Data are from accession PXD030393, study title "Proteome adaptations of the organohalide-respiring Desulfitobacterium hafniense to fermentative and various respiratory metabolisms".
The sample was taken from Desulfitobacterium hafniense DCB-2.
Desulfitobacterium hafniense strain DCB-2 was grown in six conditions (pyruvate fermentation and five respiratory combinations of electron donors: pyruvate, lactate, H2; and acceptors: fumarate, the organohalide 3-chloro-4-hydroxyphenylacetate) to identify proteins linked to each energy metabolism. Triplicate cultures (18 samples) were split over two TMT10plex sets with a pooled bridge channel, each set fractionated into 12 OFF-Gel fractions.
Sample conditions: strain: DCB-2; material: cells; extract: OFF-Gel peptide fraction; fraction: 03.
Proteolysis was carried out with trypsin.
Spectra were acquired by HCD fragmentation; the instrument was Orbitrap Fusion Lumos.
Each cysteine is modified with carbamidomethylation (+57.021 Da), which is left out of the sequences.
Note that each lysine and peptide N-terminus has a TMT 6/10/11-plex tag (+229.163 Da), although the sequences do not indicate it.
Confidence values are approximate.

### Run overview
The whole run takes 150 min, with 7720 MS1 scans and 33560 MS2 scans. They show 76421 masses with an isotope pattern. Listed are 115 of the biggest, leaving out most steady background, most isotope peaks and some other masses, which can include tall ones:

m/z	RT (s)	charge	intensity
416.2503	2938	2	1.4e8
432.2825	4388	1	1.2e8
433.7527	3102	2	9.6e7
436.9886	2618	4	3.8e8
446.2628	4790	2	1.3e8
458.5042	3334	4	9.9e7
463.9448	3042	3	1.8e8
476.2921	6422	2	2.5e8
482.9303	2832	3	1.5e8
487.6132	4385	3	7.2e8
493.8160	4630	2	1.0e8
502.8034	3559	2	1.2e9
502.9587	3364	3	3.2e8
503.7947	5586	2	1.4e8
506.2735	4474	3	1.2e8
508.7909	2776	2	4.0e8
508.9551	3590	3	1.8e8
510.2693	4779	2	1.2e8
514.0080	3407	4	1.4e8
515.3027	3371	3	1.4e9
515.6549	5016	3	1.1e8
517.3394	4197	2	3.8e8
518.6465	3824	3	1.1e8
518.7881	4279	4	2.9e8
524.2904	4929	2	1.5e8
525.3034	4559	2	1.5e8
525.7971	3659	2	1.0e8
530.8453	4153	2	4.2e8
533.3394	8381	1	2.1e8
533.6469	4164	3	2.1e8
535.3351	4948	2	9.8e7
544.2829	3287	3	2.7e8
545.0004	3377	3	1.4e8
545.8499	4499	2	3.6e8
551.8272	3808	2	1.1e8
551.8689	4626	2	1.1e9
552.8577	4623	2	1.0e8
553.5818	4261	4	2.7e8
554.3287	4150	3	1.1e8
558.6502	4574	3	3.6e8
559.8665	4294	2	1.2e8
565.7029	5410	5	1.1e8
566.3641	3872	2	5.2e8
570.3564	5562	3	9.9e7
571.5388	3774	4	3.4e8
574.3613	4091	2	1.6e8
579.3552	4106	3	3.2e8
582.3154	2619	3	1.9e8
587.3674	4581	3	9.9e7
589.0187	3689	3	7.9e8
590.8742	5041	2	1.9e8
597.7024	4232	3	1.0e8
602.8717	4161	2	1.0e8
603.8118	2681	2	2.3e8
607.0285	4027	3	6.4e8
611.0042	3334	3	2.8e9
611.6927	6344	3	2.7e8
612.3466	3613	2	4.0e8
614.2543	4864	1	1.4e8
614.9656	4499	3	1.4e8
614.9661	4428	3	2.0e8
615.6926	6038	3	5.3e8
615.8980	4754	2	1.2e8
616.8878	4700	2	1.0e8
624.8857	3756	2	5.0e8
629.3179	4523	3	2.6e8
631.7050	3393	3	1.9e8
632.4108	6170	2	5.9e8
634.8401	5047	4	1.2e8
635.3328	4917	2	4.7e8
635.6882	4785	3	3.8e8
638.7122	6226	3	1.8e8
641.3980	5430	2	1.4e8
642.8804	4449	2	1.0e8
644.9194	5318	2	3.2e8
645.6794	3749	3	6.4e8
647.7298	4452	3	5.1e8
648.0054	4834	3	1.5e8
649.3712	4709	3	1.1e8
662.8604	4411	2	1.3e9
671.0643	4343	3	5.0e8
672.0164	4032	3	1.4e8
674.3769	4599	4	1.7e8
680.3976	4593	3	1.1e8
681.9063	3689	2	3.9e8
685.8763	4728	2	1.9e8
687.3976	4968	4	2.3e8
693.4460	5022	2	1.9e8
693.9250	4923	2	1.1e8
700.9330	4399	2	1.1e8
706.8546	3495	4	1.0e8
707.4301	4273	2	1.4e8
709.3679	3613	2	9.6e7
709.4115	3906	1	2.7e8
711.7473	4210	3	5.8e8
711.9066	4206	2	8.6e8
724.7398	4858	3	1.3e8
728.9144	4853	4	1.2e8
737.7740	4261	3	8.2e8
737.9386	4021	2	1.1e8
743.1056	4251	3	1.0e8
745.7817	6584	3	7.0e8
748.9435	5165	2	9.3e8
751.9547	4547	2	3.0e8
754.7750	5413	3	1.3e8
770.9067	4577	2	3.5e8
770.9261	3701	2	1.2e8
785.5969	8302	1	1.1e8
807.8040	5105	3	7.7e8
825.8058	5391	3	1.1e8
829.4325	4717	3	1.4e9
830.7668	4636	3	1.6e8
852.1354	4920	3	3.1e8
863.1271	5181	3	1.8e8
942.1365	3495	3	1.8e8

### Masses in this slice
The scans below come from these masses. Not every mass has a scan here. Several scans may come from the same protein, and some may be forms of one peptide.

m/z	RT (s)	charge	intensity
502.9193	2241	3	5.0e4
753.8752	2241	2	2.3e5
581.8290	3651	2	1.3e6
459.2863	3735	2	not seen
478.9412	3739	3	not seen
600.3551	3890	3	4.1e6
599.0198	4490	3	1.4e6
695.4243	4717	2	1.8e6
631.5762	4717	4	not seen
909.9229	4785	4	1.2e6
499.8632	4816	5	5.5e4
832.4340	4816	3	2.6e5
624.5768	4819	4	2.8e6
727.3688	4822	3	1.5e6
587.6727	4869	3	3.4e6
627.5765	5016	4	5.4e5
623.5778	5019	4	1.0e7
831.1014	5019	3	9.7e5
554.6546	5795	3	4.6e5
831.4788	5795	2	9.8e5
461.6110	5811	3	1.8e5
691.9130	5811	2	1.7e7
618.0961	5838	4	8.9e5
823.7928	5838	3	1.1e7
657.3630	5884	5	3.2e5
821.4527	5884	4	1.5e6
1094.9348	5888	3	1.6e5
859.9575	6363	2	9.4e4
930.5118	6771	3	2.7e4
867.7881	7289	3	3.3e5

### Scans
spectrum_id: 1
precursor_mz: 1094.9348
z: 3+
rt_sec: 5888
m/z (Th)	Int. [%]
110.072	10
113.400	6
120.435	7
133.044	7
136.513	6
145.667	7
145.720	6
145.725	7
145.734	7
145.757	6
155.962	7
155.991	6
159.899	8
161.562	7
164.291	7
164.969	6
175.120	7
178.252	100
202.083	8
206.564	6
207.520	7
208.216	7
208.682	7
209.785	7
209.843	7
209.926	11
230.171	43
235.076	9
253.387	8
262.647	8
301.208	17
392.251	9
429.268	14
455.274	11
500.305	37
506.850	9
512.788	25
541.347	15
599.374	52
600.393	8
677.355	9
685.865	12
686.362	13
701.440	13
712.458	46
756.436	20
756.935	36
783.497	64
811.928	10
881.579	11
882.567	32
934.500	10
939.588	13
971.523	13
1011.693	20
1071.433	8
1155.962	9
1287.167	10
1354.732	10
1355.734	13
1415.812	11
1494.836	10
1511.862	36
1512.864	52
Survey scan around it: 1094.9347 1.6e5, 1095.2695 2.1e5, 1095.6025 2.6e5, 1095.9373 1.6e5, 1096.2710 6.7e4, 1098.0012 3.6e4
Fragment annotation: 133.044 imm. C(cam) | 175.120 y1 | 230.171 tag ion | 301.208 b1 | 429.268 b2 | 500.305 b3 | 541.347 y5 | 599.374 b4 | 712.458 b5 | 756.436 y12 2+ | 756.935 y12 2+ M+1 | 783.497 b6 | 881.579 y6-NH3 | 882.567 b7 | 939.588 b8 | 1011.693 y7 | 1494.836 y12-NH3 | 1511.862 y12 | 1512.864 y12 M+1
First choice: AQAVIAVGSCATDGAGIPGACDIKPIGVR [probable]
Source protein: Hydrogenase (NiFe) small subunit HydA (Dhaf_2743, B8FWF7)

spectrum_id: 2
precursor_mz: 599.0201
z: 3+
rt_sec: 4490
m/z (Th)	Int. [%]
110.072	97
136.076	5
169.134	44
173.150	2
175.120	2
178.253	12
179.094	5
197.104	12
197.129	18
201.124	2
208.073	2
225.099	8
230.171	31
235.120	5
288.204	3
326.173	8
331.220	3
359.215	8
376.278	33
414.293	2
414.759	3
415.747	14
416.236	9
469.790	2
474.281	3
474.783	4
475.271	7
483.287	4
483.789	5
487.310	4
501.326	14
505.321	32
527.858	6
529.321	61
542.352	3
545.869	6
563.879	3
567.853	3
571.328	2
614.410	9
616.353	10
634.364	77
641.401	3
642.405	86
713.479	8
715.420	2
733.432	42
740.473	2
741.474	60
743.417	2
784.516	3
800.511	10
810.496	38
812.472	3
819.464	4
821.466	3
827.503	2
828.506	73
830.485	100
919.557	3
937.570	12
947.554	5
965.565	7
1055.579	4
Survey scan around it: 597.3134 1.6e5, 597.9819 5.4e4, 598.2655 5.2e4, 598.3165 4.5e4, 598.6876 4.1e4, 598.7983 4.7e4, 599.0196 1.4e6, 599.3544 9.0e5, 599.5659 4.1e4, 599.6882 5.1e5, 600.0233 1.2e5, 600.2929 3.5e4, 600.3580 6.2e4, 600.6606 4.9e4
Fragment annotation: 110.072 imm. H | 169.134 internal-PV-CO | 197.104 internal-SH-CO | 197.129 internal-PV | 225.099 internal-SH | 230.171 tag ion | 235.120 internal-HP | 326.173 internal-PVQ[+0.9840] | 331.220 a1 | 359.215 b1 | 376.278 y1 | 415.747 y5 2+ | 416.236 b2 | 474.281 b7-H2O 2+ | 474.783 b7-H2O 2+ M+1 | 475.271 y6-H2O 2+ | 483.287 b7 2+ | 483.789 b7 2+ M+1 | 487.310 y2-H2O | 501.326 a3 | 505.321 y2 | 529.321 b3 | 614.410 a4 | 616.353 y3-H2O | 634.364 y3 | 642.405 b4 | 713.479 a5 | 715.420 y4-H2O | 733.432 y4 | 741.474 b5 | 800.511 a6 | 810.496 b6-H2O | 812.472 y5-H2O | 828.506 b6 | 830.485 y5 | 937.570 a7 | 947.554 b7-H2O | 965.565 b7
First choice: EGLLVSHPVQ[+0.9840]EK [secure]
Source protein: Methyl-accepting chemotaxis sensory transducer with Cache sensor (Dhaf_3311, B8G2H9)

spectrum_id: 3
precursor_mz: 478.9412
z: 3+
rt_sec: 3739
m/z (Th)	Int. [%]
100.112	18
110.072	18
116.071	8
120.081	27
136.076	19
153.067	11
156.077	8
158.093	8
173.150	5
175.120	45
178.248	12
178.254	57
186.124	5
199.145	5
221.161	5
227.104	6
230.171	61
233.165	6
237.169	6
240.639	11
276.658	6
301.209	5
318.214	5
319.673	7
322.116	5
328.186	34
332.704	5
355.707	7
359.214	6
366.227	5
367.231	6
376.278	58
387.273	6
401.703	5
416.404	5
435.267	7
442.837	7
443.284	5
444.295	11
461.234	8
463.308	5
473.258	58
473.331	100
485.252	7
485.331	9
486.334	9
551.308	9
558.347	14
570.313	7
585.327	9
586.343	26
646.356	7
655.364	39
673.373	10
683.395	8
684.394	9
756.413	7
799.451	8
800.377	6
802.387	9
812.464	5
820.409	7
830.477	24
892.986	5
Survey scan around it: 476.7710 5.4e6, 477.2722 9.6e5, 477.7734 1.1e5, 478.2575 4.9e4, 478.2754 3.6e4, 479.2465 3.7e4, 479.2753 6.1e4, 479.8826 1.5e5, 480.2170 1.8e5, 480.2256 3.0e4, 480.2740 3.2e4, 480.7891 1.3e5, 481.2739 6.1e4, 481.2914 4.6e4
Fragment annotation: 230.171 tag ion | 237.169 y2 2+ | 359.214 b1 | 376.278 y1 | 473.258 b2 | 473.331 y2 | 558.347 a3 | 586.343 b3 | 655.364 b4-H2O | 673.373 b4 | 756.413 b5-CH4SO | 820.409 b5
First choice: ENISM[+15.9949]AAPK [secure]
Source protein: DUF4349 domain-containing protein (Dhaf_2837, B8FXE2)

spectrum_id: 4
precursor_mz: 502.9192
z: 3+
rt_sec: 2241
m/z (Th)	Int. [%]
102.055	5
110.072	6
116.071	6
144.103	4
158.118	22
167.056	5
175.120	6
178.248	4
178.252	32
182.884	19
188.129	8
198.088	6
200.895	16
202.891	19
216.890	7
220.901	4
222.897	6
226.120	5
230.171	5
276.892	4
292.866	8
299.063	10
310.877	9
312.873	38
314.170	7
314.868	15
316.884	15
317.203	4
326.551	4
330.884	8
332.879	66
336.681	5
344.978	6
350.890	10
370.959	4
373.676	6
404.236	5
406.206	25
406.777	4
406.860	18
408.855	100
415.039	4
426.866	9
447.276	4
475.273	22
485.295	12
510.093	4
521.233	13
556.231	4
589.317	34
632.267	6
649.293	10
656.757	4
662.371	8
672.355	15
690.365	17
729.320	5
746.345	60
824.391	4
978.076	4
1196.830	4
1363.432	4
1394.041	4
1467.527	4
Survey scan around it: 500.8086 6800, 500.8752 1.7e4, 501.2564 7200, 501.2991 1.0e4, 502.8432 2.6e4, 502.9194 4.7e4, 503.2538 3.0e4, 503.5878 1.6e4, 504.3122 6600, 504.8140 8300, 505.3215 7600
Fragment annotation: 175.120 y1 | 230.171 tag ion | 317.203 b1 | 373.676 y7 2+ | 404.236 b2 | 406.206 y4 | 447.276 a3 | 475.273 b3 | 521.233 y5 | 589.317 b4 | 632.267 y6-NH3 | 649.293 y6 | 662.371 a5 | 672.355 b5-H2O | 690.365 b5 | 729.320 y7-NH3 | 746.345 y7
First choice: SSANTAPQDSGSR [secure]
Source protein: DUF4349 domain-containing protein (Dhaf_2837, B8FXE2)

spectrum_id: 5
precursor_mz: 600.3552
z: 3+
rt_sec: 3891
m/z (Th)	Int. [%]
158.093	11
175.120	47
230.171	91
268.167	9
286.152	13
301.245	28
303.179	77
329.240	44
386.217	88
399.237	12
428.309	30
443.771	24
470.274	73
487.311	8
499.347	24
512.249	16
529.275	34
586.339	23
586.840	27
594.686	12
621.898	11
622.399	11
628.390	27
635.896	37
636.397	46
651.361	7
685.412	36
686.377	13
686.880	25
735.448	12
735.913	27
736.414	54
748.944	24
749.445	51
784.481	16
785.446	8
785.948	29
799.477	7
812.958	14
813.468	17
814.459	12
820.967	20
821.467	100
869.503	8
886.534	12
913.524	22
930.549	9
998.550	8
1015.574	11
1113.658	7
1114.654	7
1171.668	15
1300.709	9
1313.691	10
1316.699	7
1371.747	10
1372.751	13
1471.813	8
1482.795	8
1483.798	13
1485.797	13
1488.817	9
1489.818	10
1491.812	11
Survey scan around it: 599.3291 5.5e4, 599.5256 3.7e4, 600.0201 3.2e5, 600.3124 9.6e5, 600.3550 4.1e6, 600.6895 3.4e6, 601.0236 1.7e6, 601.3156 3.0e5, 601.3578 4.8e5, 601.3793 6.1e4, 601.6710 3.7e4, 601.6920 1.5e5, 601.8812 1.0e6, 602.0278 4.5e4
Fragment annotation: 158.093 y1-NH3 | 175.120 y1 | 230.171 tag ion | 286.152 y2-NH3 | 301.245 a1 | 303.179 y2 | 329.240 b1 | 428.309 b2 | 443.771 y5 2+ | 487.311 internal-EK | 499.347 b3 | 512.249 y4-NH3 | 529.275 y4 | 586.339 y8 2+ | 586.840 y8 2+ M+1 | 594.686 precursor-NH3 3+ | 628.390 b4 | 635.896 b8 2+ | 636.397 b8 2+ M+1 | 685.412 b5 | 686.377 y10 2+ | 735.913 y11 2+ | 748.944 b10 2+ | 784.481 b6 | 869.503 y5-NH3 | 886.534 y5 | 913.524 b7 | 998.550 y6-NH3 | 1015.574 y6 | 1114.654 y7 | 1171.668 y8 | 1300.709 y9 | 1371.747 y10 | 1372.751 y10 M+1
First choice: VVAEGVEKPEQR [secure]
Source protein: Diguanylate cyclase/phosphodiesterase with PAS/PAC sensor(S) (Dhaf_2313, B8FTB0)

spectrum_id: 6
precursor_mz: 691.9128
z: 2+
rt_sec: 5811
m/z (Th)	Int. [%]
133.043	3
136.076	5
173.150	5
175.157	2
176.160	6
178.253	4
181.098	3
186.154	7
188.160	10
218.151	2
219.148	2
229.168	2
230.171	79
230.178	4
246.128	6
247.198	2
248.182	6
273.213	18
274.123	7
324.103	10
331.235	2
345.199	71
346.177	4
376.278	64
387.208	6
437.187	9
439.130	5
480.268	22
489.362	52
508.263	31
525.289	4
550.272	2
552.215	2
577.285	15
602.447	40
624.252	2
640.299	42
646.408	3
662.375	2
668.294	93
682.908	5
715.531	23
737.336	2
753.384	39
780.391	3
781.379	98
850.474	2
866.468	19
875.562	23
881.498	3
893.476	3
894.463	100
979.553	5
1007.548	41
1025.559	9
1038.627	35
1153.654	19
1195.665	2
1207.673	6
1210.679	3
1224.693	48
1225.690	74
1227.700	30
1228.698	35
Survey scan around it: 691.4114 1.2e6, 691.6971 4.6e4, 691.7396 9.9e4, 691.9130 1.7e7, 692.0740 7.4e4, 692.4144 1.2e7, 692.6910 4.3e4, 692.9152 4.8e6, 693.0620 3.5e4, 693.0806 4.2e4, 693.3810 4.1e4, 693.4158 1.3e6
Fragment annotation: 133.043 imm. C(cam) | 136.076 imm. Y | 230.171 tag ion | 246.128 internal-CL-CO | 274.123 internal-CL | 324.103 internal-YC | 345.199 b1 | 376.278 y1 | 387.208 internal-CLL | 437.187 internal-YCL | 480.268 a2 | 489.362 y2 | 508.263 b2 | 550.272 internal-YCLL | 602.447 y3 | 640.299 a3 | 668.294 b3 | 682.908 precursor-H2O 2+ | 715.531 y4 | 753.384 a4 | 781.379 b4 | 866.468 a5 | 875.562 y5 | 894.463 b5 | 979.553 a6 | 1007.548 b6 | 1038.627 y6
First choice: DYCLLLK [secure]
Source protein: Hydrogenase (NiFe) small subunit HydA (Dhaf_2743, B8FWF7)

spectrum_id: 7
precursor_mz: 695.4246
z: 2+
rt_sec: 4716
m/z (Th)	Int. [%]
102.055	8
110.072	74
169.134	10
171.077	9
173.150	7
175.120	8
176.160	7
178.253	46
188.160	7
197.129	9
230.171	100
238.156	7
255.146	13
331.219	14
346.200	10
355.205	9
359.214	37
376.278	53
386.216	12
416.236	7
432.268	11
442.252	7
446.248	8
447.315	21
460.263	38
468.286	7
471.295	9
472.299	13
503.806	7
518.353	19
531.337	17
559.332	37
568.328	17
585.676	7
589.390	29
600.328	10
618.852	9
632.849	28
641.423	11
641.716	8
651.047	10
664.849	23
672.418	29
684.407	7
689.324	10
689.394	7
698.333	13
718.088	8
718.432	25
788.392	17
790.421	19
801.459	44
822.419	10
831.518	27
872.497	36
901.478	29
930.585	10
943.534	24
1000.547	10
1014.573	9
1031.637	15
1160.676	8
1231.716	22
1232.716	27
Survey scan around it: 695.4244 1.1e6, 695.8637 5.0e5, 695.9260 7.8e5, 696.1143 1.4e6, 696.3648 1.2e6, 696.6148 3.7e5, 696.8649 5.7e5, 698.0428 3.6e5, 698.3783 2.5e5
Fragment annotation: 102.055 imm. E | 230.171 tag ion | 331.219 a1 | 359.214 b1 | 376.278 y1 | 432.268 a2 | 442.252 b2-H2O | 447.315 y2 | 460.263 b2 | 518.353 y3 | 531.337 a3 | 559.332 b3 | 589.390 y4 | 672.418 b4 | 718.432 y5 | 801.459 b5 | 831.518 y6 | 872.497 b6 | 930.585 y7 | 943.534 b7 | 1014.573 b8 | 1031.637 y8
First choice: ETVLEAAAK [secure]
Source protein: Hydrogenase (NiFe) small subunit HydA (Dhaf_2743, B8FWF7)
Probably co-isolated: RPQM[+15.9949]GAIAEELSDHVIVTSDNPR/4 at m/z 695.86, with 175.120 y1 | 386.216 y3 | 689.324 y6 | 788.392 y7 | 901.478 y8 | 1000.547 y9

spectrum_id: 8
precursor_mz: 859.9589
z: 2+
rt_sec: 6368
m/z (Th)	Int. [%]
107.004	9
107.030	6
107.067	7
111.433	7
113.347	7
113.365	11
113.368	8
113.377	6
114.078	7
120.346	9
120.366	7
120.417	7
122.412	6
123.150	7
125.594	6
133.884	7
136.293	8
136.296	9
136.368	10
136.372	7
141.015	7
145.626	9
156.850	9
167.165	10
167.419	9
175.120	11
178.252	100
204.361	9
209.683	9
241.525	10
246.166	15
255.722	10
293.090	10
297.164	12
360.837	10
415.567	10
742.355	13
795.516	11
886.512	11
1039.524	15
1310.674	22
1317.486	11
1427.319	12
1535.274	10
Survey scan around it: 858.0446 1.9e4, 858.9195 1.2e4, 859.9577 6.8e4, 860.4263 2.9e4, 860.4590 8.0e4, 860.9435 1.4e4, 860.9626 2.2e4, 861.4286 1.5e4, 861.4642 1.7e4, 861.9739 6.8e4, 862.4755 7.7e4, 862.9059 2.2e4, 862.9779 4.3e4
Fragment annotation: none made
First choice: unknown

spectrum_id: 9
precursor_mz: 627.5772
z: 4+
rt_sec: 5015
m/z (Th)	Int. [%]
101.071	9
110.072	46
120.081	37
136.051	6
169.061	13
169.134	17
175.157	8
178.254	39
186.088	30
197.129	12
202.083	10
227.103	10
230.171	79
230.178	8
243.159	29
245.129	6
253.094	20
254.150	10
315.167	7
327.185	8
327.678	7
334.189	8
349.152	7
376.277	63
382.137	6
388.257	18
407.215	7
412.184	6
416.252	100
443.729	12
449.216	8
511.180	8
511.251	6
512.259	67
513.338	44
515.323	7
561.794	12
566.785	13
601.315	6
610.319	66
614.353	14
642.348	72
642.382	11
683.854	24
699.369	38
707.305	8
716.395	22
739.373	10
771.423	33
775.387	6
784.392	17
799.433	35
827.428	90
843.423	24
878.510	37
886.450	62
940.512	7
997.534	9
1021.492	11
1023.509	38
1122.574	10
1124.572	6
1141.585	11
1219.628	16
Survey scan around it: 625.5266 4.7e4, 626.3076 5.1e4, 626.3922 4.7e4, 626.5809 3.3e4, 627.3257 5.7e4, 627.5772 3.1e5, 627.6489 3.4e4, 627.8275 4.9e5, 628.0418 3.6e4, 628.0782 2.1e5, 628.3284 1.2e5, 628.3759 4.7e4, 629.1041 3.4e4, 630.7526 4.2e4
Fragment annotation: none made
First choice: none found

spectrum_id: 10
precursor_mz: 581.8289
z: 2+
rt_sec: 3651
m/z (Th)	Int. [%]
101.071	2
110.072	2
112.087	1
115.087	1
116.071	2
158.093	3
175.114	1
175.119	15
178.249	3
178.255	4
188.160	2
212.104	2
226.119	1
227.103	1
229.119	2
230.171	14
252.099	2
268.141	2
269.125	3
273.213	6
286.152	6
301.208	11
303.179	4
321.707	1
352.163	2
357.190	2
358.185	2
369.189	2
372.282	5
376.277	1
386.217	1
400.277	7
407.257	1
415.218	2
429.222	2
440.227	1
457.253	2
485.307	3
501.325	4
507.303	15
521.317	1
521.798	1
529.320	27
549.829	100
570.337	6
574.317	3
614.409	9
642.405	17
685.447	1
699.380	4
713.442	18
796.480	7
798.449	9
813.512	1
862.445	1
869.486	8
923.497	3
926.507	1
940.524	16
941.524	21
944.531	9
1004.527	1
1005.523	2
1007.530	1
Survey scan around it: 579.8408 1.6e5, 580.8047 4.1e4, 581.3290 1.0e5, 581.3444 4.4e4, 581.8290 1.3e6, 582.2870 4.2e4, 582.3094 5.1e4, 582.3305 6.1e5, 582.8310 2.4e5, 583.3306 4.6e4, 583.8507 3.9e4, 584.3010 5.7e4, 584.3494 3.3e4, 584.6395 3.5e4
Fragment annotation: 101.071 imm. Q | 112.087 imm. R-NH3 | 158.093 y1-NH3 | 175.119 y1 | 230.171 tag ion | 273.213 a1 | 286.152 y2-NH3 | 301.208 b1 | 303.179 y2 | 372.282 a2 | 386.217 y3-CH4SO | 400.277 b2 | 457.253 y4-CH4SO | 501.325 a3 | 529.320 b3 | 549.829 precursor-CH4SO 2+ | 570.337 y5-CH4SO | 614.409 a4 | 642.405 b4 | 685.447 a5 | 699.380 y6-CH4SO | 713.442 b5 | 796.480 b6-CH4SO | 798.449 y7-CH4SO | 862.445 y7
First choice: AVEIAM[+15.9949]QR [secure]
Source protein: Aspartokinase (Dhaf_3659, B8FQY9)

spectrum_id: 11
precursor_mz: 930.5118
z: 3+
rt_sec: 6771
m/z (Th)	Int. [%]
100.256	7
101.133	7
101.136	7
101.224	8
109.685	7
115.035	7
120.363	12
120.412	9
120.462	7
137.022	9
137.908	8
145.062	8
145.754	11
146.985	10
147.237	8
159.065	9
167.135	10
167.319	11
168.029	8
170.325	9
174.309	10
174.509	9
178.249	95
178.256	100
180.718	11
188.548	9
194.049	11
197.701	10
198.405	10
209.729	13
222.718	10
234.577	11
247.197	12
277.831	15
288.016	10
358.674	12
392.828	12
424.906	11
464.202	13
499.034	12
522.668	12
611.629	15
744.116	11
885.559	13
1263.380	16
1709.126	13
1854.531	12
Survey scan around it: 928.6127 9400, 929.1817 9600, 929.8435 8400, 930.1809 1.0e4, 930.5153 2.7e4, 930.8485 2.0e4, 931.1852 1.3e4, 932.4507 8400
Fragment annotation: none made
First choice: not identified

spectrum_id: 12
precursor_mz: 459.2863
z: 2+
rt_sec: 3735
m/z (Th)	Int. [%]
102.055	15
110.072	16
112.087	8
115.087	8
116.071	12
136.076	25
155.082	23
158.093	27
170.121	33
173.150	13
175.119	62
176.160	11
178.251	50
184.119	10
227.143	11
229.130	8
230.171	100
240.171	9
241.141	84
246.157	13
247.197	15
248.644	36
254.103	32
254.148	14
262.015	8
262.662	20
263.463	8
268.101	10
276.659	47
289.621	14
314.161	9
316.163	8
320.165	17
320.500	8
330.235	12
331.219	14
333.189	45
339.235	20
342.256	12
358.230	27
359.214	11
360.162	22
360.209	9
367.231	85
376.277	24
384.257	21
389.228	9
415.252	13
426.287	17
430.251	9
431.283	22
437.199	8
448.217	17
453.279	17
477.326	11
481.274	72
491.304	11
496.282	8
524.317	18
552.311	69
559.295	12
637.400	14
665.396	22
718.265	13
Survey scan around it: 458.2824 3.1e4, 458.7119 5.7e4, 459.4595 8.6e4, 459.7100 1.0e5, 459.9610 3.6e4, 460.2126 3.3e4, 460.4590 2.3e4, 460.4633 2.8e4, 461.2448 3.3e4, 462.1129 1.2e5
Fragment annotation: none made
First choice: unknown

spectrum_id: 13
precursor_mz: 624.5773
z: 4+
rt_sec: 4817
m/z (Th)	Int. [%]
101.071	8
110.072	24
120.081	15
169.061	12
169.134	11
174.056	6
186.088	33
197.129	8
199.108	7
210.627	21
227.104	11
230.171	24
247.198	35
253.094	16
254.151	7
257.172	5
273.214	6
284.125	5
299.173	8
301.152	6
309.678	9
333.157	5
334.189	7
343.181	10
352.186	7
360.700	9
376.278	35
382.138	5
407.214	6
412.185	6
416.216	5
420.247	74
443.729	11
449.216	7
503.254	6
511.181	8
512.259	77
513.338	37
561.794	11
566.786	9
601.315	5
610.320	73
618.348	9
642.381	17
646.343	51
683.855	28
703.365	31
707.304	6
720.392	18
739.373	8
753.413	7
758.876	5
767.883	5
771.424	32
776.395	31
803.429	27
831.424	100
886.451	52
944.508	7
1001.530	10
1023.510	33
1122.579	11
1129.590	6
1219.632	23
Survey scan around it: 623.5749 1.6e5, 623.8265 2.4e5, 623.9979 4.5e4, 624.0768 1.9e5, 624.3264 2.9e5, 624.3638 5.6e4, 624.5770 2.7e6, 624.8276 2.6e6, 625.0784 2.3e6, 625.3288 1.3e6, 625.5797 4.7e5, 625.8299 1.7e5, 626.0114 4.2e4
Fragment annotation: 101.071 imm. Q | 110.072 imm. H | 120.081 imm. F | 169.134 internal-PV-CO | 186.088 internal-GQ | 197.129 internal-PV | 199.108 internal-PE-CO | 227.104 internal-PE | 230.171 tag ion | 253.094 internal-HD | 257.172 y2 2+ | 284.125 internal-PEG | 299.173 internal-GQI | 333.157 internal-GQF | 334.189 internal-PVH | 376.278 y1 | 382.138 internal-HDE | 407.214 y8 3+ | 412.185 internal-PEGQ | 420.247 b1 | 443.729 y5 2+ | 449.216 internal-PVHD | 503.254 y6-H2O 2+ | 511.181 internal-HDEE | 512.259 y6 2+ | 513.338 y2 | 561.794 y7 2+ | 601.315 y8-H2O 2+ | 610.320 y8 2+ | 618.348 a3 | 642.381 y3 | 646.343 b3 | 683.855 y9 2+ | 703.365 b4 | 707.304 internal-PVHDEE | 739.373 y10-NH3 2+ | 753.413 y4-H2O | 767.883 y11-NH3 2+ | 771.424 y4 | 776.395 y11 2+ | 803.429 a5 | 831.424 b5 | 886.451 y5 | 944.508 b6 | 1001.530 b7 | 1023.510 y6 | 1122.579 y7 | 1129.590 b8 | 1219.632 y8
First choice: W[+3.9949]PEGQIGQFPVHDEEHK [probable]
Source protein: Uroporphyrinogen decarboxylase (URO-D) domain-containing protein (Dhaf_4610, B8FXL0)

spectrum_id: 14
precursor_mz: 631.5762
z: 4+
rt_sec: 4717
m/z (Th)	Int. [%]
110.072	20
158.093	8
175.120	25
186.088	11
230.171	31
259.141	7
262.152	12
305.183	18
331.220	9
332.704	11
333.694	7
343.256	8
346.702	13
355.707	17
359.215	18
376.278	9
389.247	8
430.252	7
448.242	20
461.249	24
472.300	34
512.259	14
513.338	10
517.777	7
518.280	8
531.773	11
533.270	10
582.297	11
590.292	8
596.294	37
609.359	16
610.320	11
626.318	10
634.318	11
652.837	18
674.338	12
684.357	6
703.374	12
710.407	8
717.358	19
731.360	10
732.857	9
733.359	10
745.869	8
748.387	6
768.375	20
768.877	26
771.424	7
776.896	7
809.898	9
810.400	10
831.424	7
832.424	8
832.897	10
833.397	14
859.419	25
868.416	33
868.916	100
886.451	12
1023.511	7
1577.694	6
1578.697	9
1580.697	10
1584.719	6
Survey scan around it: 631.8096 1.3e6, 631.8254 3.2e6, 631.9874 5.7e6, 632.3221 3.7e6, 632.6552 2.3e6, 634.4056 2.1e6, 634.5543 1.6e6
Against scan 13, the neutral mass is about 28.00 Da heavier. Recurring here: scan 13's y1, y2, y4, y5, y6, y6 2+ and y8 2+. Moved by the same mass: that scan's b1 to 448.242, b3 to 674.338, b4 to 731.360, b5 to 859.419.
Fragment annotation: 110.072 imm. H | 230.171 tag ion | 376.278 y1 | 448.242 b1 | 512.259 y6 2+ | 513.338 y2 | 610.320 y8 2+ | 674.338 b3 | 731.360 b4 | 771.424 y4 | 831.424 a5 | 859.419 b5 | 868.416 b13-NH3 2+ | 886.451 y5 | 1023.511 y6
First choice: W[+31.9898]PEGQIGQFPVHDEEHK [probable]
Source protein: Uroporphyrinogen decarboxylase (URO-D) domain-containing protein (Dhaf_4610, B8FXL0)

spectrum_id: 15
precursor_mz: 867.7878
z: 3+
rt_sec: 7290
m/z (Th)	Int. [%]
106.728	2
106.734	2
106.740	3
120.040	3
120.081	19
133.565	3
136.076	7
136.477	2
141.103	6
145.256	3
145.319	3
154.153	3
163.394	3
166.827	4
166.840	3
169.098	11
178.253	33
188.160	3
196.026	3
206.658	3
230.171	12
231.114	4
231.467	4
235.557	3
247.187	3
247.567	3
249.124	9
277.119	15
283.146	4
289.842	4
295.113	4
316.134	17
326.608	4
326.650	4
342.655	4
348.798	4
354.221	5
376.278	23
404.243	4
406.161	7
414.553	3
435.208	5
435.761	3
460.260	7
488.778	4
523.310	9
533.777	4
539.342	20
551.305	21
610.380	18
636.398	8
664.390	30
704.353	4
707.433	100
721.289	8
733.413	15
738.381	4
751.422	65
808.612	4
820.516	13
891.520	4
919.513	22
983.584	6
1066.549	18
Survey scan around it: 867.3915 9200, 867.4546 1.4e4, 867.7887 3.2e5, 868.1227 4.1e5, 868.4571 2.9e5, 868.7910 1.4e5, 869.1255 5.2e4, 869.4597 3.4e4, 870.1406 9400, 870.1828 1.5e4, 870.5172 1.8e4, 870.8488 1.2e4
Fragment annotation: 120.081 imm. F | 136.076 imm. Y | 141.103 internal-PA-CO | 169.098 internal-PA | 230.171 tag ion | 249.124 internal-FE-CO | 277.119 internal-FE | 295.113 internal-M[+15.9949]F | 316.134 internal-PAM[+15.9949] | 354.221 y4 2+ | 376.278 y1 | 406.161 internal-FEE | 523.310 a3 | 539.342 y2 | 551.305 b3 | 610.380 y3 | 636.398 a4 | 664.390 b4 | 707.433 y4 | 721.289 internal-PAM[+15.9949]FEE | 733.413 b5-H2O | 751.422 b5 | 820.516 y5 | 891.520 a7 | 919.513 b7 | 983.584 y6 | 1066.549 b8
First choice: SSFISPAM[+15.9949]FEEFYLPAYK [secure]
Source protein: Uroporphyrinogen decarboxylase (URO-D) domain-containing protein (Dhaf_4610, B8FXL0)

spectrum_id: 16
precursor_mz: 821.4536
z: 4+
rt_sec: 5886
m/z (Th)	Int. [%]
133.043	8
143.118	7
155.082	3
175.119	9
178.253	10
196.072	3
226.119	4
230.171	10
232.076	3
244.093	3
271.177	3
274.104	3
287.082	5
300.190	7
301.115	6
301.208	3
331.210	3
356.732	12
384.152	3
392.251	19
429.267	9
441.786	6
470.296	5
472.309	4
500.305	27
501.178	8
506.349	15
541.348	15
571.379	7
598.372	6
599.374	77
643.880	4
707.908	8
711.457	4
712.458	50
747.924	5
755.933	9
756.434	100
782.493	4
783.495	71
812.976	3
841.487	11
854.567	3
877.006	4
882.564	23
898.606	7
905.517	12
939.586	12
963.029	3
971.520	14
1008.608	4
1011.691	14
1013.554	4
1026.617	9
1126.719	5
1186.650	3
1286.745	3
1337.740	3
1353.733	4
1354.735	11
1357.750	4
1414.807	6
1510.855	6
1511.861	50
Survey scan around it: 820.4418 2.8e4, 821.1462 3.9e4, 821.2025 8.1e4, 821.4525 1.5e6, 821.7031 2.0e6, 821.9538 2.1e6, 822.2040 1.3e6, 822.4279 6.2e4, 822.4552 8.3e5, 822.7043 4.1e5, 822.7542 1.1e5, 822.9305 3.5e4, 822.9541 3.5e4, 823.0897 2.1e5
The same neutral mass as scan 1, at another charge and at about the same time. Shared peaks include scan 1's b6, b7, b8, y1, y5, y7, y12 and y12 2+.
Fragment annotation: 133.043 imm. C(cam) | 155.082 internal-PG | 175.119 y1 | 226.119 internal-PGA | 230.171 tag ion | 232.076 internal-CA | 244.093 internal-DGA | 271.177 y5 2+ | 274.104 internal-TDG | 301.115 internal-DGAG | 301.208 b1 | 331.210 y3 | 429.267 b2 | 472.309 a3 | 500.305 b3 | 501.178 internal-PGACD | 506.349 y7 2+ | 541.348 y5 | 571.379 a4 | 599.374 b4 | 643.880 y9 2+ | 707.908 y11 2+ | 712.458 b5 | 747.924 y12-NH3 2+ | 756.434 y12 2+ | 783.495 b6 | 812.976 y13 2+ | 841.487 y14 2+ | 854.567 a7 | 877.006 y15 2+ | 882.564 b7 | 898.606 y6 | 905.517 y16 2+ | 939.586 b8 | 963.029 y17 2+ | 1008.608 b9-H2O | 1011.691 y7 | 1013.554 y18 2+ | 1026.617 b9 | 1126.719 y8 | 1186.650 b10 | 1286.745 y9 | 1414.807 y11 | 1511.861 y12
First choice: AQAVIAVGSCATDGAGIPGACDIKPIGVR [secure]
Source protein: Hydrogenase (NiFe) small subunit HydA (Dhaf_2743, B8FWF7)

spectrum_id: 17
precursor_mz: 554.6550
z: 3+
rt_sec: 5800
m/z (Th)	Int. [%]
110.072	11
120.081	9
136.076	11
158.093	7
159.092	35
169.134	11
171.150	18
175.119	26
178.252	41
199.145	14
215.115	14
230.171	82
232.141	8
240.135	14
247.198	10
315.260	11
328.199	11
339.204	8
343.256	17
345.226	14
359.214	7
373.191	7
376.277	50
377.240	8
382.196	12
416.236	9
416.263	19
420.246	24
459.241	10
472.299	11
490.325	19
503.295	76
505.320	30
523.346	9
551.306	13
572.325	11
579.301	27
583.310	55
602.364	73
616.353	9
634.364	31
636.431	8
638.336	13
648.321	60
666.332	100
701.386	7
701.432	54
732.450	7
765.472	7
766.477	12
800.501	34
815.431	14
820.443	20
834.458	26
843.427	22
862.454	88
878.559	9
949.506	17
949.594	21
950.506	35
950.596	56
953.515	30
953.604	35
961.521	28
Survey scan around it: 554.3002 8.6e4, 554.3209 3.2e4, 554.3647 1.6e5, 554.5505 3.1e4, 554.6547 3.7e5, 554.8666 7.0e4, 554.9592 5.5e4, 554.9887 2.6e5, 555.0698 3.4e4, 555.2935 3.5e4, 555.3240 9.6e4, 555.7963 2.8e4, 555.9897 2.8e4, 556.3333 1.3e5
Fragment annotation: 136.076 imm. Y | 158.093 y1-NH3 | 171.150 internal-VV-CO | 175.119 y1 | 199.145 internal-VV | 215.115 y2-NH3 | 230.171 tag ion | 232.141 y2 | 328.199 y3-NH3 | 345.226 y3 | 359.214 b1 | 416.236 b2 | 416.263 y4 | 503.295 y5 | 551.306 a3 | 579.301 b3 | 602.364 y6 | 638.336 a4 | 648.321 b4-H2O | 666.332 b4 | 701.432 y7 | 800.501 y8 | 834.458 a6 | 862.454 b6 | 961.521 b7
First choice: EGYSPVVVVSAIGR [secure]
Source protein: Aspartokinase (Dhaf_3659, B8FQY9)

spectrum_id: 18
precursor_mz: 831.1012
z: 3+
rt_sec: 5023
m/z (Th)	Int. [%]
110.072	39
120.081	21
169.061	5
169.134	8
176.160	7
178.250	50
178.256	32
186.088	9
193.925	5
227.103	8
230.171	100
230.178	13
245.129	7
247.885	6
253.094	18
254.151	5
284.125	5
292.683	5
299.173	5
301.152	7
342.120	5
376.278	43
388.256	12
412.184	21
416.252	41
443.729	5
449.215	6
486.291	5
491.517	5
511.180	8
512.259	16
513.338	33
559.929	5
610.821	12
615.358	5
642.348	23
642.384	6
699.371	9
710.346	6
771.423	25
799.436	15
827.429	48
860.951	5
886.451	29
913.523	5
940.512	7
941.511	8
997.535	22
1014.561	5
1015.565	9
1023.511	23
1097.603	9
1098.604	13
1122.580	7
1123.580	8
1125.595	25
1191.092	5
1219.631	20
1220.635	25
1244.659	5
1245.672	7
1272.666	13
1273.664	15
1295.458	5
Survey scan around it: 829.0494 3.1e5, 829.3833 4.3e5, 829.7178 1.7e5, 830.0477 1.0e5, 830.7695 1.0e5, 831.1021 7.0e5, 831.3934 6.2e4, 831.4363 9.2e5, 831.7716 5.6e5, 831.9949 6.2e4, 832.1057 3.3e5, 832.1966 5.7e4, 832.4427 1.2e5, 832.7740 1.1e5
Relative to scan 13, this peptide measures about 4.00 Da lighter. Recurring here: that scan's y3, y4, y5, y5 2+, y6, y6 2+, y7 and y8. Moved by the same mass: that scan's b1 to 416.252, b3 to 642.348, b4 to 699.371, b5 to 827.429, b6 to 940.512.
Fragment annotation: 110.072 imm. H | 120.081 imm. F | 186.088 internal-GQ | 227.103 internal-PE | 230.171 tag ion | 245.129 internal-FP | 253.094 internal-HD | 284.125 internal-PEG | 299.173 internal-GQI | 376.278 y1 | 388.256 a1 | 412.184 internal-PEGQ | 416.252 b1 | 443.729 y5 2+ | 449.215 internal-PVHD | 511.180 internal-HDEE | 512.259 y6 2+ | 513.338 y2 | 642.348 b3 | 642.384 y3 | 699.371 b4 | 771.423 y4 | 799.436 a5 | 827.429 b5 | 886.451 y5 | 940.512 b6 | 997.535 b7 | 1023.511 y6 | 1097.603 a8 | 1122.580 y7 | 1123.580 y7 M+1 | 1125.595 b8 | 1219.631 y8 | 1220.635 y8 M+1 | 1272.666 b9 | 1273.664 b9 M+1
First choice: WPEGQIGQFPVHDEEHK [secure]
Source protein: Uroporphyrinogen decarboxylase (URO-D) domain-containing protein (Dhaf_4610, B8FXL0)

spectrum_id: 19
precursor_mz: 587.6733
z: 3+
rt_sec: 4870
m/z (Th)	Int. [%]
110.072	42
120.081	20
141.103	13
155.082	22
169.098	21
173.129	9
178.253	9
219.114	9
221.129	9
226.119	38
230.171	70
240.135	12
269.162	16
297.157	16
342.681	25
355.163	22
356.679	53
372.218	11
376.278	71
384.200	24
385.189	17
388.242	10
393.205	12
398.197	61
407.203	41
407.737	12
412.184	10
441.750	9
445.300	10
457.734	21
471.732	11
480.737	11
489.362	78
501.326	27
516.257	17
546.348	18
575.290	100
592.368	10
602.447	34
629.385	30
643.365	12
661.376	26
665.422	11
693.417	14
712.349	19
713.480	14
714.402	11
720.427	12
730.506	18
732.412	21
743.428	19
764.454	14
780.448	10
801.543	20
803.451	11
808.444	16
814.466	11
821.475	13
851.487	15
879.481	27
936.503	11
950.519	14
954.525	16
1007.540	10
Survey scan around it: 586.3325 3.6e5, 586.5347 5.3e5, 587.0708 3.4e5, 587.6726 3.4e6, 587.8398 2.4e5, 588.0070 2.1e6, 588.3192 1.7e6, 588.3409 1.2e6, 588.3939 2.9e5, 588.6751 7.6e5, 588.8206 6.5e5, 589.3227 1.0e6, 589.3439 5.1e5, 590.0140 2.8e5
Fragment annotation: 110.072 imm. H | 120.081 imm. F | 219.114 internal-FA | 230.171 tag ion | 356.679 b4 2+ | 376.278 y1 | 398.197 b5-H2O 2+ | 407.203 b5 2+ | 471.732 b6-H2O 2+ | 480.737 b6 2+ | 489.362 y2 | 516.257 b7 2+ | 575.290 b3 | 602.447 y3 | 712.349 b4 | 713.480 y4-NH3 | 730.506 y4 | 801.543 y5
First choice: ETDHTFAQIIK [secure]
Source protein: Methyl-accepting chemotaxis sensory transducer with Cache sensor (Dhaf_3311, B8G2H9)

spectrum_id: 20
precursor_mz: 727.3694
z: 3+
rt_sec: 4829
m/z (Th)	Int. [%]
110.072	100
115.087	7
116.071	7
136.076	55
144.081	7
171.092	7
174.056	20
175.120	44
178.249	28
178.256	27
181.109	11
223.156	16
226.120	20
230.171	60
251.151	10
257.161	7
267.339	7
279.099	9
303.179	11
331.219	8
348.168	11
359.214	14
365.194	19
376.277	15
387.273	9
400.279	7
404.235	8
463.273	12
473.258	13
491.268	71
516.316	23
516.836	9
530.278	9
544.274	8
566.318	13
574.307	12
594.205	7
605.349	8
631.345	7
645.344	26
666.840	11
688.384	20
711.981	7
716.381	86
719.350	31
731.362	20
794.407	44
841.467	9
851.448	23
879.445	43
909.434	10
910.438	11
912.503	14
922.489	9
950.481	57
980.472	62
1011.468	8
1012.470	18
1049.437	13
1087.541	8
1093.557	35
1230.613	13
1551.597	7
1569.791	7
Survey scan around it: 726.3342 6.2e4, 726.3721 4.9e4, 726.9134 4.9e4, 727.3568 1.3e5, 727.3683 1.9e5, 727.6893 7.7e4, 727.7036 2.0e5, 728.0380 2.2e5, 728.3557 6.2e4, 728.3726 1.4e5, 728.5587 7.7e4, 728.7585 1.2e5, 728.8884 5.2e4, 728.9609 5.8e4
Fragment annotation: 110.072 imm. H | 136.076 imm. Y | 175.120 y1 | 223.156 internal-HL-CO | 226.120 internal-PQ | 230.171 tag ion | 251.151 internal-HL | 257.161 y2-NH3 | 279.099 internal-DY | 387.273 y3 | 404.235 b2 | 463.273 a3 | 473.258 b3-H2O | 491.268 b3 | 516.316 y4 | 544.274 b8 2+ | 631.345 y5 | 688.384 a5 | 716.381 b5 | 794.407 y6 | 851.448 a6 | 879.445 b6 | 909.434 y7 | 910.438 y7 M+1 | 922.489 a7 | 950.481 b7 | 980.472 y8 | 1087.541 b8 | 1093.557 y9 | 1230.613 y10
First choice: SSSPQYAHLADYDEIVR [secure]
Source protein: site-specific DNA-methyltransferase (adenine-specific) (Dhaf_3954, B8FSH9)

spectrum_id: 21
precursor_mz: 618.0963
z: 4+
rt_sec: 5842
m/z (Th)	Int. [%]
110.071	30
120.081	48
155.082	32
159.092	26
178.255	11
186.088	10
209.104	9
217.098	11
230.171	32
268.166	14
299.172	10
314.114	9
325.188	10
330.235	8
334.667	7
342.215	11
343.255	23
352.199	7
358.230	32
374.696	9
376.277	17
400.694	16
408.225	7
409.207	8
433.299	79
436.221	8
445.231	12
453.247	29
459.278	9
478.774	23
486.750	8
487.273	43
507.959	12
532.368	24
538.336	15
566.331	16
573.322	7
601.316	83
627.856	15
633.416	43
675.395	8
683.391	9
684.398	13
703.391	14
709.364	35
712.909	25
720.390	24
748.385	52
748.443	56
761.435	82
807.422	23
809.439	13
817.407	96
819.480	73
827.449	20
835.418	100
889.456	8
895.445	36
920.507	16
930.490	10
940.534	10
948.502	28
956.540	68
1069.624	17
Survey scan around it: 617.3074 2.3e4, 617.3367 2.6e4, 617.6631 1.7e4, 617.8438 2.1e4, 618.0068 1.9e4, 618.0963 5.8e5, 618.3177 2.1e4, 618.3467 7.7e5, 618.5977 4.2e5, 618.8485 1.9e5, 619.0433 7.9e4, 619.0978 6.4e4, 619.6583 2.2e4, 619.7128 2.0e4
Fragment annotation: 110.071 imm. H | 120.081 imm. F | 155.082 internal-PG | 186.088 internal-GQ | 209.104 internal-HA | 230.171 tag ion | 268.166 internal-LPG | 299.172 internal-LGQ | 325.188 internal-PGLG | 330.235 a1 | 358.230 b1 | 376.277 y1 | 433.299 y2 | 453.247 internal-PGLGQ | 459.278 a2 | 478.774 y7 2+ | 487.273 b2 | 507.959 y13 3+ | 532.368 y3 | 566.331 internal-PGLGQI | 573.322 a3 | 601.316 b3 | 627.856 y10 2+ | 633.416 y4 | 675.395 y11-H2O 2+ | 684.398 y11 2+ | 712.909 y12 2+ | 720.390 a4 | 748.385 b4 | 748.443 y5 | 761.435 y13 2+ | 807.422 a5 | 817.407 b5-H2O | 819.480 y6 | 835.418 b5 | 920.507 a6 | 930.490 b6-H2O | 948.502 b6 | 956.540 y7 | 1069.624 y8
First choice: QENFSLPGLGQIHADTVGK [secure]
Source protein: Hydrogenase (NiFe) small subunit HydA (Dhaf_2743, B8FWF7)

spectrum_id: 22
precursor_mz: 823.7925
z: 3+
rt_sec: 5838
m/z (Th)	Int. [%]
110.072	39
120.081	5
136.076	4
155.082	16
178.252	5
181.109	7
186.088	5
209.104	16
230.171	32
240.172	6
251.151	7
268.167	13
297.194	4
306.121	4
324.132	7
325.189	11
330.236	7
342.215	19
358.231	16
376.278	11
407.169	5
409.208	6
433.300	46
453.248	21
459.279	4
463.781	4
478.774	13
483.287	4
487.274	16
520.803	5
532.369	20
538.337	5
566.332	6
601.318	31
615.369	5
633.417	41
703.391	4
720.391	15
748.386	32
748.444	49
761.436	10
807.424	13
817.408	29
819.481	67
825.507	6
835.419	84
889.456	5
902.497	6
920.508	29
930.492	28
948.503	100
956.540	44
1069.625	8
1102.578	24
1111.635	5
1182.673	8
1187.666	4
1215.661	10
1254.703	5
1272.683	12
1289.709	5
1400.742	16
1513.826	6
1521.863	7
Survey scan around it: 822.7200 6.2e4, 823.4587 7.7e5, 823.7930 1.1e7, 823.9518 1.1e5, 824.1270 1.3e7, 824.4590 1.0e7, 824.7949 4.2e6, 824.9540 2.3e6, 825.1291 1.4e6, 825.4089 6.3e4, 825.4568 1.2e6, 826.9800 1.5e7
The same neutral mass as scan 21, at another charge and at about the same time. Shared peaks include scan 21's y3, y4, y5, y6, y7, y7 2+, y8 and y13 2+.
Fragment annotation: 110.072 imm. H | 120.081 imm. F | 155.082 internal-PG | 181.109 internal-HA-CO | 186.088 internal-GQ | 209.104 internal-HA | 230.171 tag ion | 251.151 internal-IH | 268.167 internal-LPG | 324.132 internal-HAD | 325.189 internal-PGLG | 330.236 a1 | 358.231 b1 | 376.278 y1 | 433.300 y2 | 453.248 internal-PGLGQ | 459.279 a2 | 478.774 y7 2+ | 487.274 b2 | 532.369 y3 | 566.332 internal-PGLGQI | 601.318 b3 | 633.417 y4 | 720.391 a4 | 748.386 b4 | 748.444 y5 | 761.436 y13 2+ | 807.424 a5 | 817.408 b5-H2O | 819.481 y6 | 835.419 b5 | 920.508 a6 | 930.492 b6-H2O | 948.503 b6 | 956.540 y7 | 1069.625 y8 | 1102.578 b8 | 1187.666 a9 | 1215.661 b9 | 1254.703 y10 | 1272.683 b10 | 1400.742 b11 | 1513.826 b12 | 1521.863 y13
First choice: QENFSLPGLGQIHADTVGK [secure]
Source protein: Hydrogenase (NiFe) small subunit HydA (Dhaf_2743, B8FWF7)

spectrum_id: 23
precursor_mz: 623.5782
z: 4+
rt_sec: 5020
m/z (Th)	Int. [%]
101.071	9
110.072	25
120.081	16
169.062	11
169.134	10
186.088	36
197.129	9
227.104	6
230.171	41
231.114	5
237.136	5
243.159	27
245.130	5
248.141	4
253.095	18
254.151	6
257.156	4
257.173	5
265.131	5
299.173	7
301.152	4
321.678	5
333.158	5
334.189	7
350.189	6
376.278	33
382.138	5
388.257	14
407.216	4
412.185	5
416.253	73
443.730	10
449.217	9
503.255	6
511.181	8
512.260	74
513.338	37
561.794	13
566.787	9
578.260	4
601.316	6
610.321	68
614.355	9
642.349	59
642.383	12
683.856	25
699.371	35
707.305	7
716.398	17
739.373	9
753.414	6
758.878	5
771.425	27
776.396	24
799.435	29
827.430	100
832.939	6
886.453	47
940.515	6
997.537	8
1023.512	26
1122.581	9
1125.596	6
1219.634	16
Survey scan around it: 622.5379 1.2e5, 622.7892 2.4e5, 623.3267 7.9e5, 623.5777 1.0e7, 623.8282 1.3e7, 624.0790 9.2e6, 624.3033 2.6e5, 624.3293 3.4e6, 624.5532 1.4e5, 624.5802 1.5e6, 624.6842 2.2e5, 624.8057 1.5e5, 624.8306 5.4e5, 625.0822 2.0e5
Same neutral mass as scan 18, in a different charge state and at about the same time. The peaks in common include scan 18's y3, y4, y5, y5 2+, y6, y6 2+, y7 and y8.
Fragment annotation: 101.071 imm. Q | 110.072 imm. H | 120.081 imm. F | 169.134 internal-PV-CO | 186.088 internal-GQ | 197.129 internal-PV | 227.104 internal-PE | 230.171 tag ion | 237.136 internal-VH | 245.130 internal-FP | 253.095 internal-HD | 257.173 y2 2+ | 299.173 internal-GQI | 333.158 internal-GQF | 334.189 internal-PVH | 376.278 y1 | 382.138 internal-HDE | 388.257 a1 | 407.216 y8 3+ | 412.185 internal-PEGQ | 416.253 b1 | 443.730 y5 2+ | 449.217 internal-PVHD | 503.255 y6-H2O 2+ | 511.181 internal-HDEE | 512.260 y6 2+ | 513.338 y2 | 561.794 y7 2+ | 578.260 internal-PVHDE | 601.316 y8-H2O 2+ | 610.321 y8 2+ | 614.355 a3 | 642.349 b3 | 642.383 y3 | 683.856 y9 2+ | 699.371 b4 | 707.305 internal-PVHDEE | 739.373 y10-NH3 2+ | 753.414 y4-H2O | 771.425 y4 | 776.396 y11 2+ | 799.435 a5 | 827.430 b5 | 832.939 y12 2+ | 886.453 y5 | 940.515 b6 | 997.537 b7 | 1023.512 y6 | 1122.581 y7 | 1125.596 b8 | 1219.634 y8
First choice: WPEGQIGQFPVHDEEHK [secure]
Source protein: Uroporphyrinogen decarboxylase (URO-D) domain-containing protein (Dhaf_4610, B8FXL0)

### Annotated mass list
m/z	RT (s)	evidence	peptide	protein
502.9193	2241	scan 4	SSANTAPQDSGSR	DUF4349 domain-containing protein (B8FXE2)
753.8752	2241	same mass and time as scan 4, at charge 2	SSANTAPQDSGSR	DUF4349 domain-containing protein (B8FXE2)
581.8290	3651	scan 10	AVEIAM[+15.9949]QR	Aspartokinase (B8FQY9)
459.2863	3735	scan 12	no label	-
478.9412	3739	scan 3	ENISM[+15.9949]AAPK	DUF4349 domain-containing protein (B8FXE2)
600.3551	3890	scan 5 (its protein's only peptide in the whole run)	VVAEGVEKPEQR	Diguanylate cyclase/phosphodiesterase with PAS/PAC sensor(S) (B8FTB0) (rests on one peptide)
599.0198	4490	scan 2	EGLLVSHPVQ[+0.9840]EK	Methyl-accepting chemotaxis sensory transducer with Cache sensor (B8G2H9)
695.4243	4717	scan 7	ETVLEAAAK	Hydrogenase (NiFe) small subunit HydA (B8FWF7)
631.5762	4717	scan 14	W[+31.9898]PEGQIGQFPVHDEEHK	Uroporphyrinogen decarboxylase (URO-D) domain-containing protein (B8FXL0)
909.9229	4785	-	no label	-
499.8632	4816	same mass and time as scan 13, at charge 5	W[+3.9949]PEGQIGQFPVHDEEHK	Uroporphyrinogen decarboxylase (URO-D) domain-containing protein (B8FXL0)
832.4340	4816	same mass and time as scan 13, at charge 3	W[+3.9949]PEGQIGQFPVHDEEHK	Uroporphyrinogen decarboxylase (URO-D) domain-containing protein (B8FXL0)
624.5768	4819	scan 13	W[+3.9949]PEGQIGQFPVHDEEHK	Uroporphyrinogen decarboxylase (URO-D) domain-containing protein (B8FXL0)
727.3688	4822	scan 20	SSSPQYAHLADYDEIVR	site-specific DNA-methyltransferase (adenine-specific) (B8FSH9)
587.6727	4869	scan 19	ETDHTFAQIIK	Methyl-accepting chemotaxis sensory transducer with Cache sensor (B8G2H9)
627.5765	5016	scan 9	no label	-
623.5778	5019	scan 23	WPEGQIGQFPVHDEEHK	Uroporphyrinogen decarboxylase (URO-D) domain-containing protein (B8FXL0)
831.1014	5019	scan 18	WPEGQIGQFPVHDEEHK	Uroporphyrinogen decarboxylase (URO-D) domain-containing protein (B8FXL0)
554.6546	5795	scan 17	EGYSPVVVVSAIGR	Aspartokinase (B8FQY9)
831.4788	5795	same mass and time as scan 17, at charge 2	EGYSPVVVVSAIGR	Aspartokinase (B8FQY9)
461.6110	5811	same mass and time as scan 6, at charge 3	DYCLLLK	Hydrogenase (NiFe) small subunit HydA (B8FWF7)
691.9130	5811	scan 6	DYCLLLK	Hydrogenase (NiFe) small subunit HydA (B8FWF7)
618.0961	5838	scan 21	QENFSLPGLGQIHADTVGK	Hydrogenase (NiFe) small subunit HydA (B8FWF7)
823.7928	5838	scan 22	QENFSLPGLGQIHADTVGK	Hydrogenase (NiFe) small subunit HydA (B8FWF7)
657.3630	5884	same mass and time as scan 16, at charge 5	AQAVIAVGSCATDGAGIPGACDIKPIGVR	Hydrogenase (NiFe) small subunit HydA (B8FWF7)
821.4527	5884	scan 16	AQAVIAVGSCATDGAGIPGACDIKPIGVR	Hydrogenase (NiFe) small subunit HydA (B8FWF7)
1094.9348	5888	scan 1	AQAVIAVGSCATDGAGIPGACDIKPIGVR	Hydrogenase (NiFe) small subunit HydA (B8FWF7)
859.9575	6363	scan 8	no label	-
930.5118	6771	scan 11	no label	-
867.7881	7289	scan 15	SSFISPAM[+15.9949]FEEFYLPAYK	Uroporphyrinogen decarboxylase (URO-D) domain-containing protein (B8FXL0)

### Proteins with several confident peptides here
- Scans 1, 6, 7, 16, 21 and 22: 4 peptides of Hydrogenase (NiFe) small subunit HydA (Dhaf_2743, B8FWF7). These scans cover residues 137-174, 255-261 and 310-328 of its 362 residues.
- Scans 2 and 19: 2 peptides of Methyl-accepting chemotaxis sensory transducer with Cache sensor (Dhaf_3311, B8G2H9). These scans cover residues 232-243 and 596-606 of its 695 residues.
- Scans 3 and 4: 2 peptides of DUF4349 domain-containing protein (Dhaf_2837, B8FXE2). These scans cover residues 126-147 of its 439 residues.
- Scans 10 and 17: 2 peptides of Aspartokinase (Dhaf_3659, B8FQY9). These scans cover residues 32-45 and 220-227 of its 409 residues.
- Scans 13, 14, 15, 18 and 23: 2 peptides of Uroporphyrinogen decarboxylase (URO-D) domain-containing protein (Dhaf_4610, B8FXL0). These scans cover residues 55-71 and 182-199 of its 325 residues.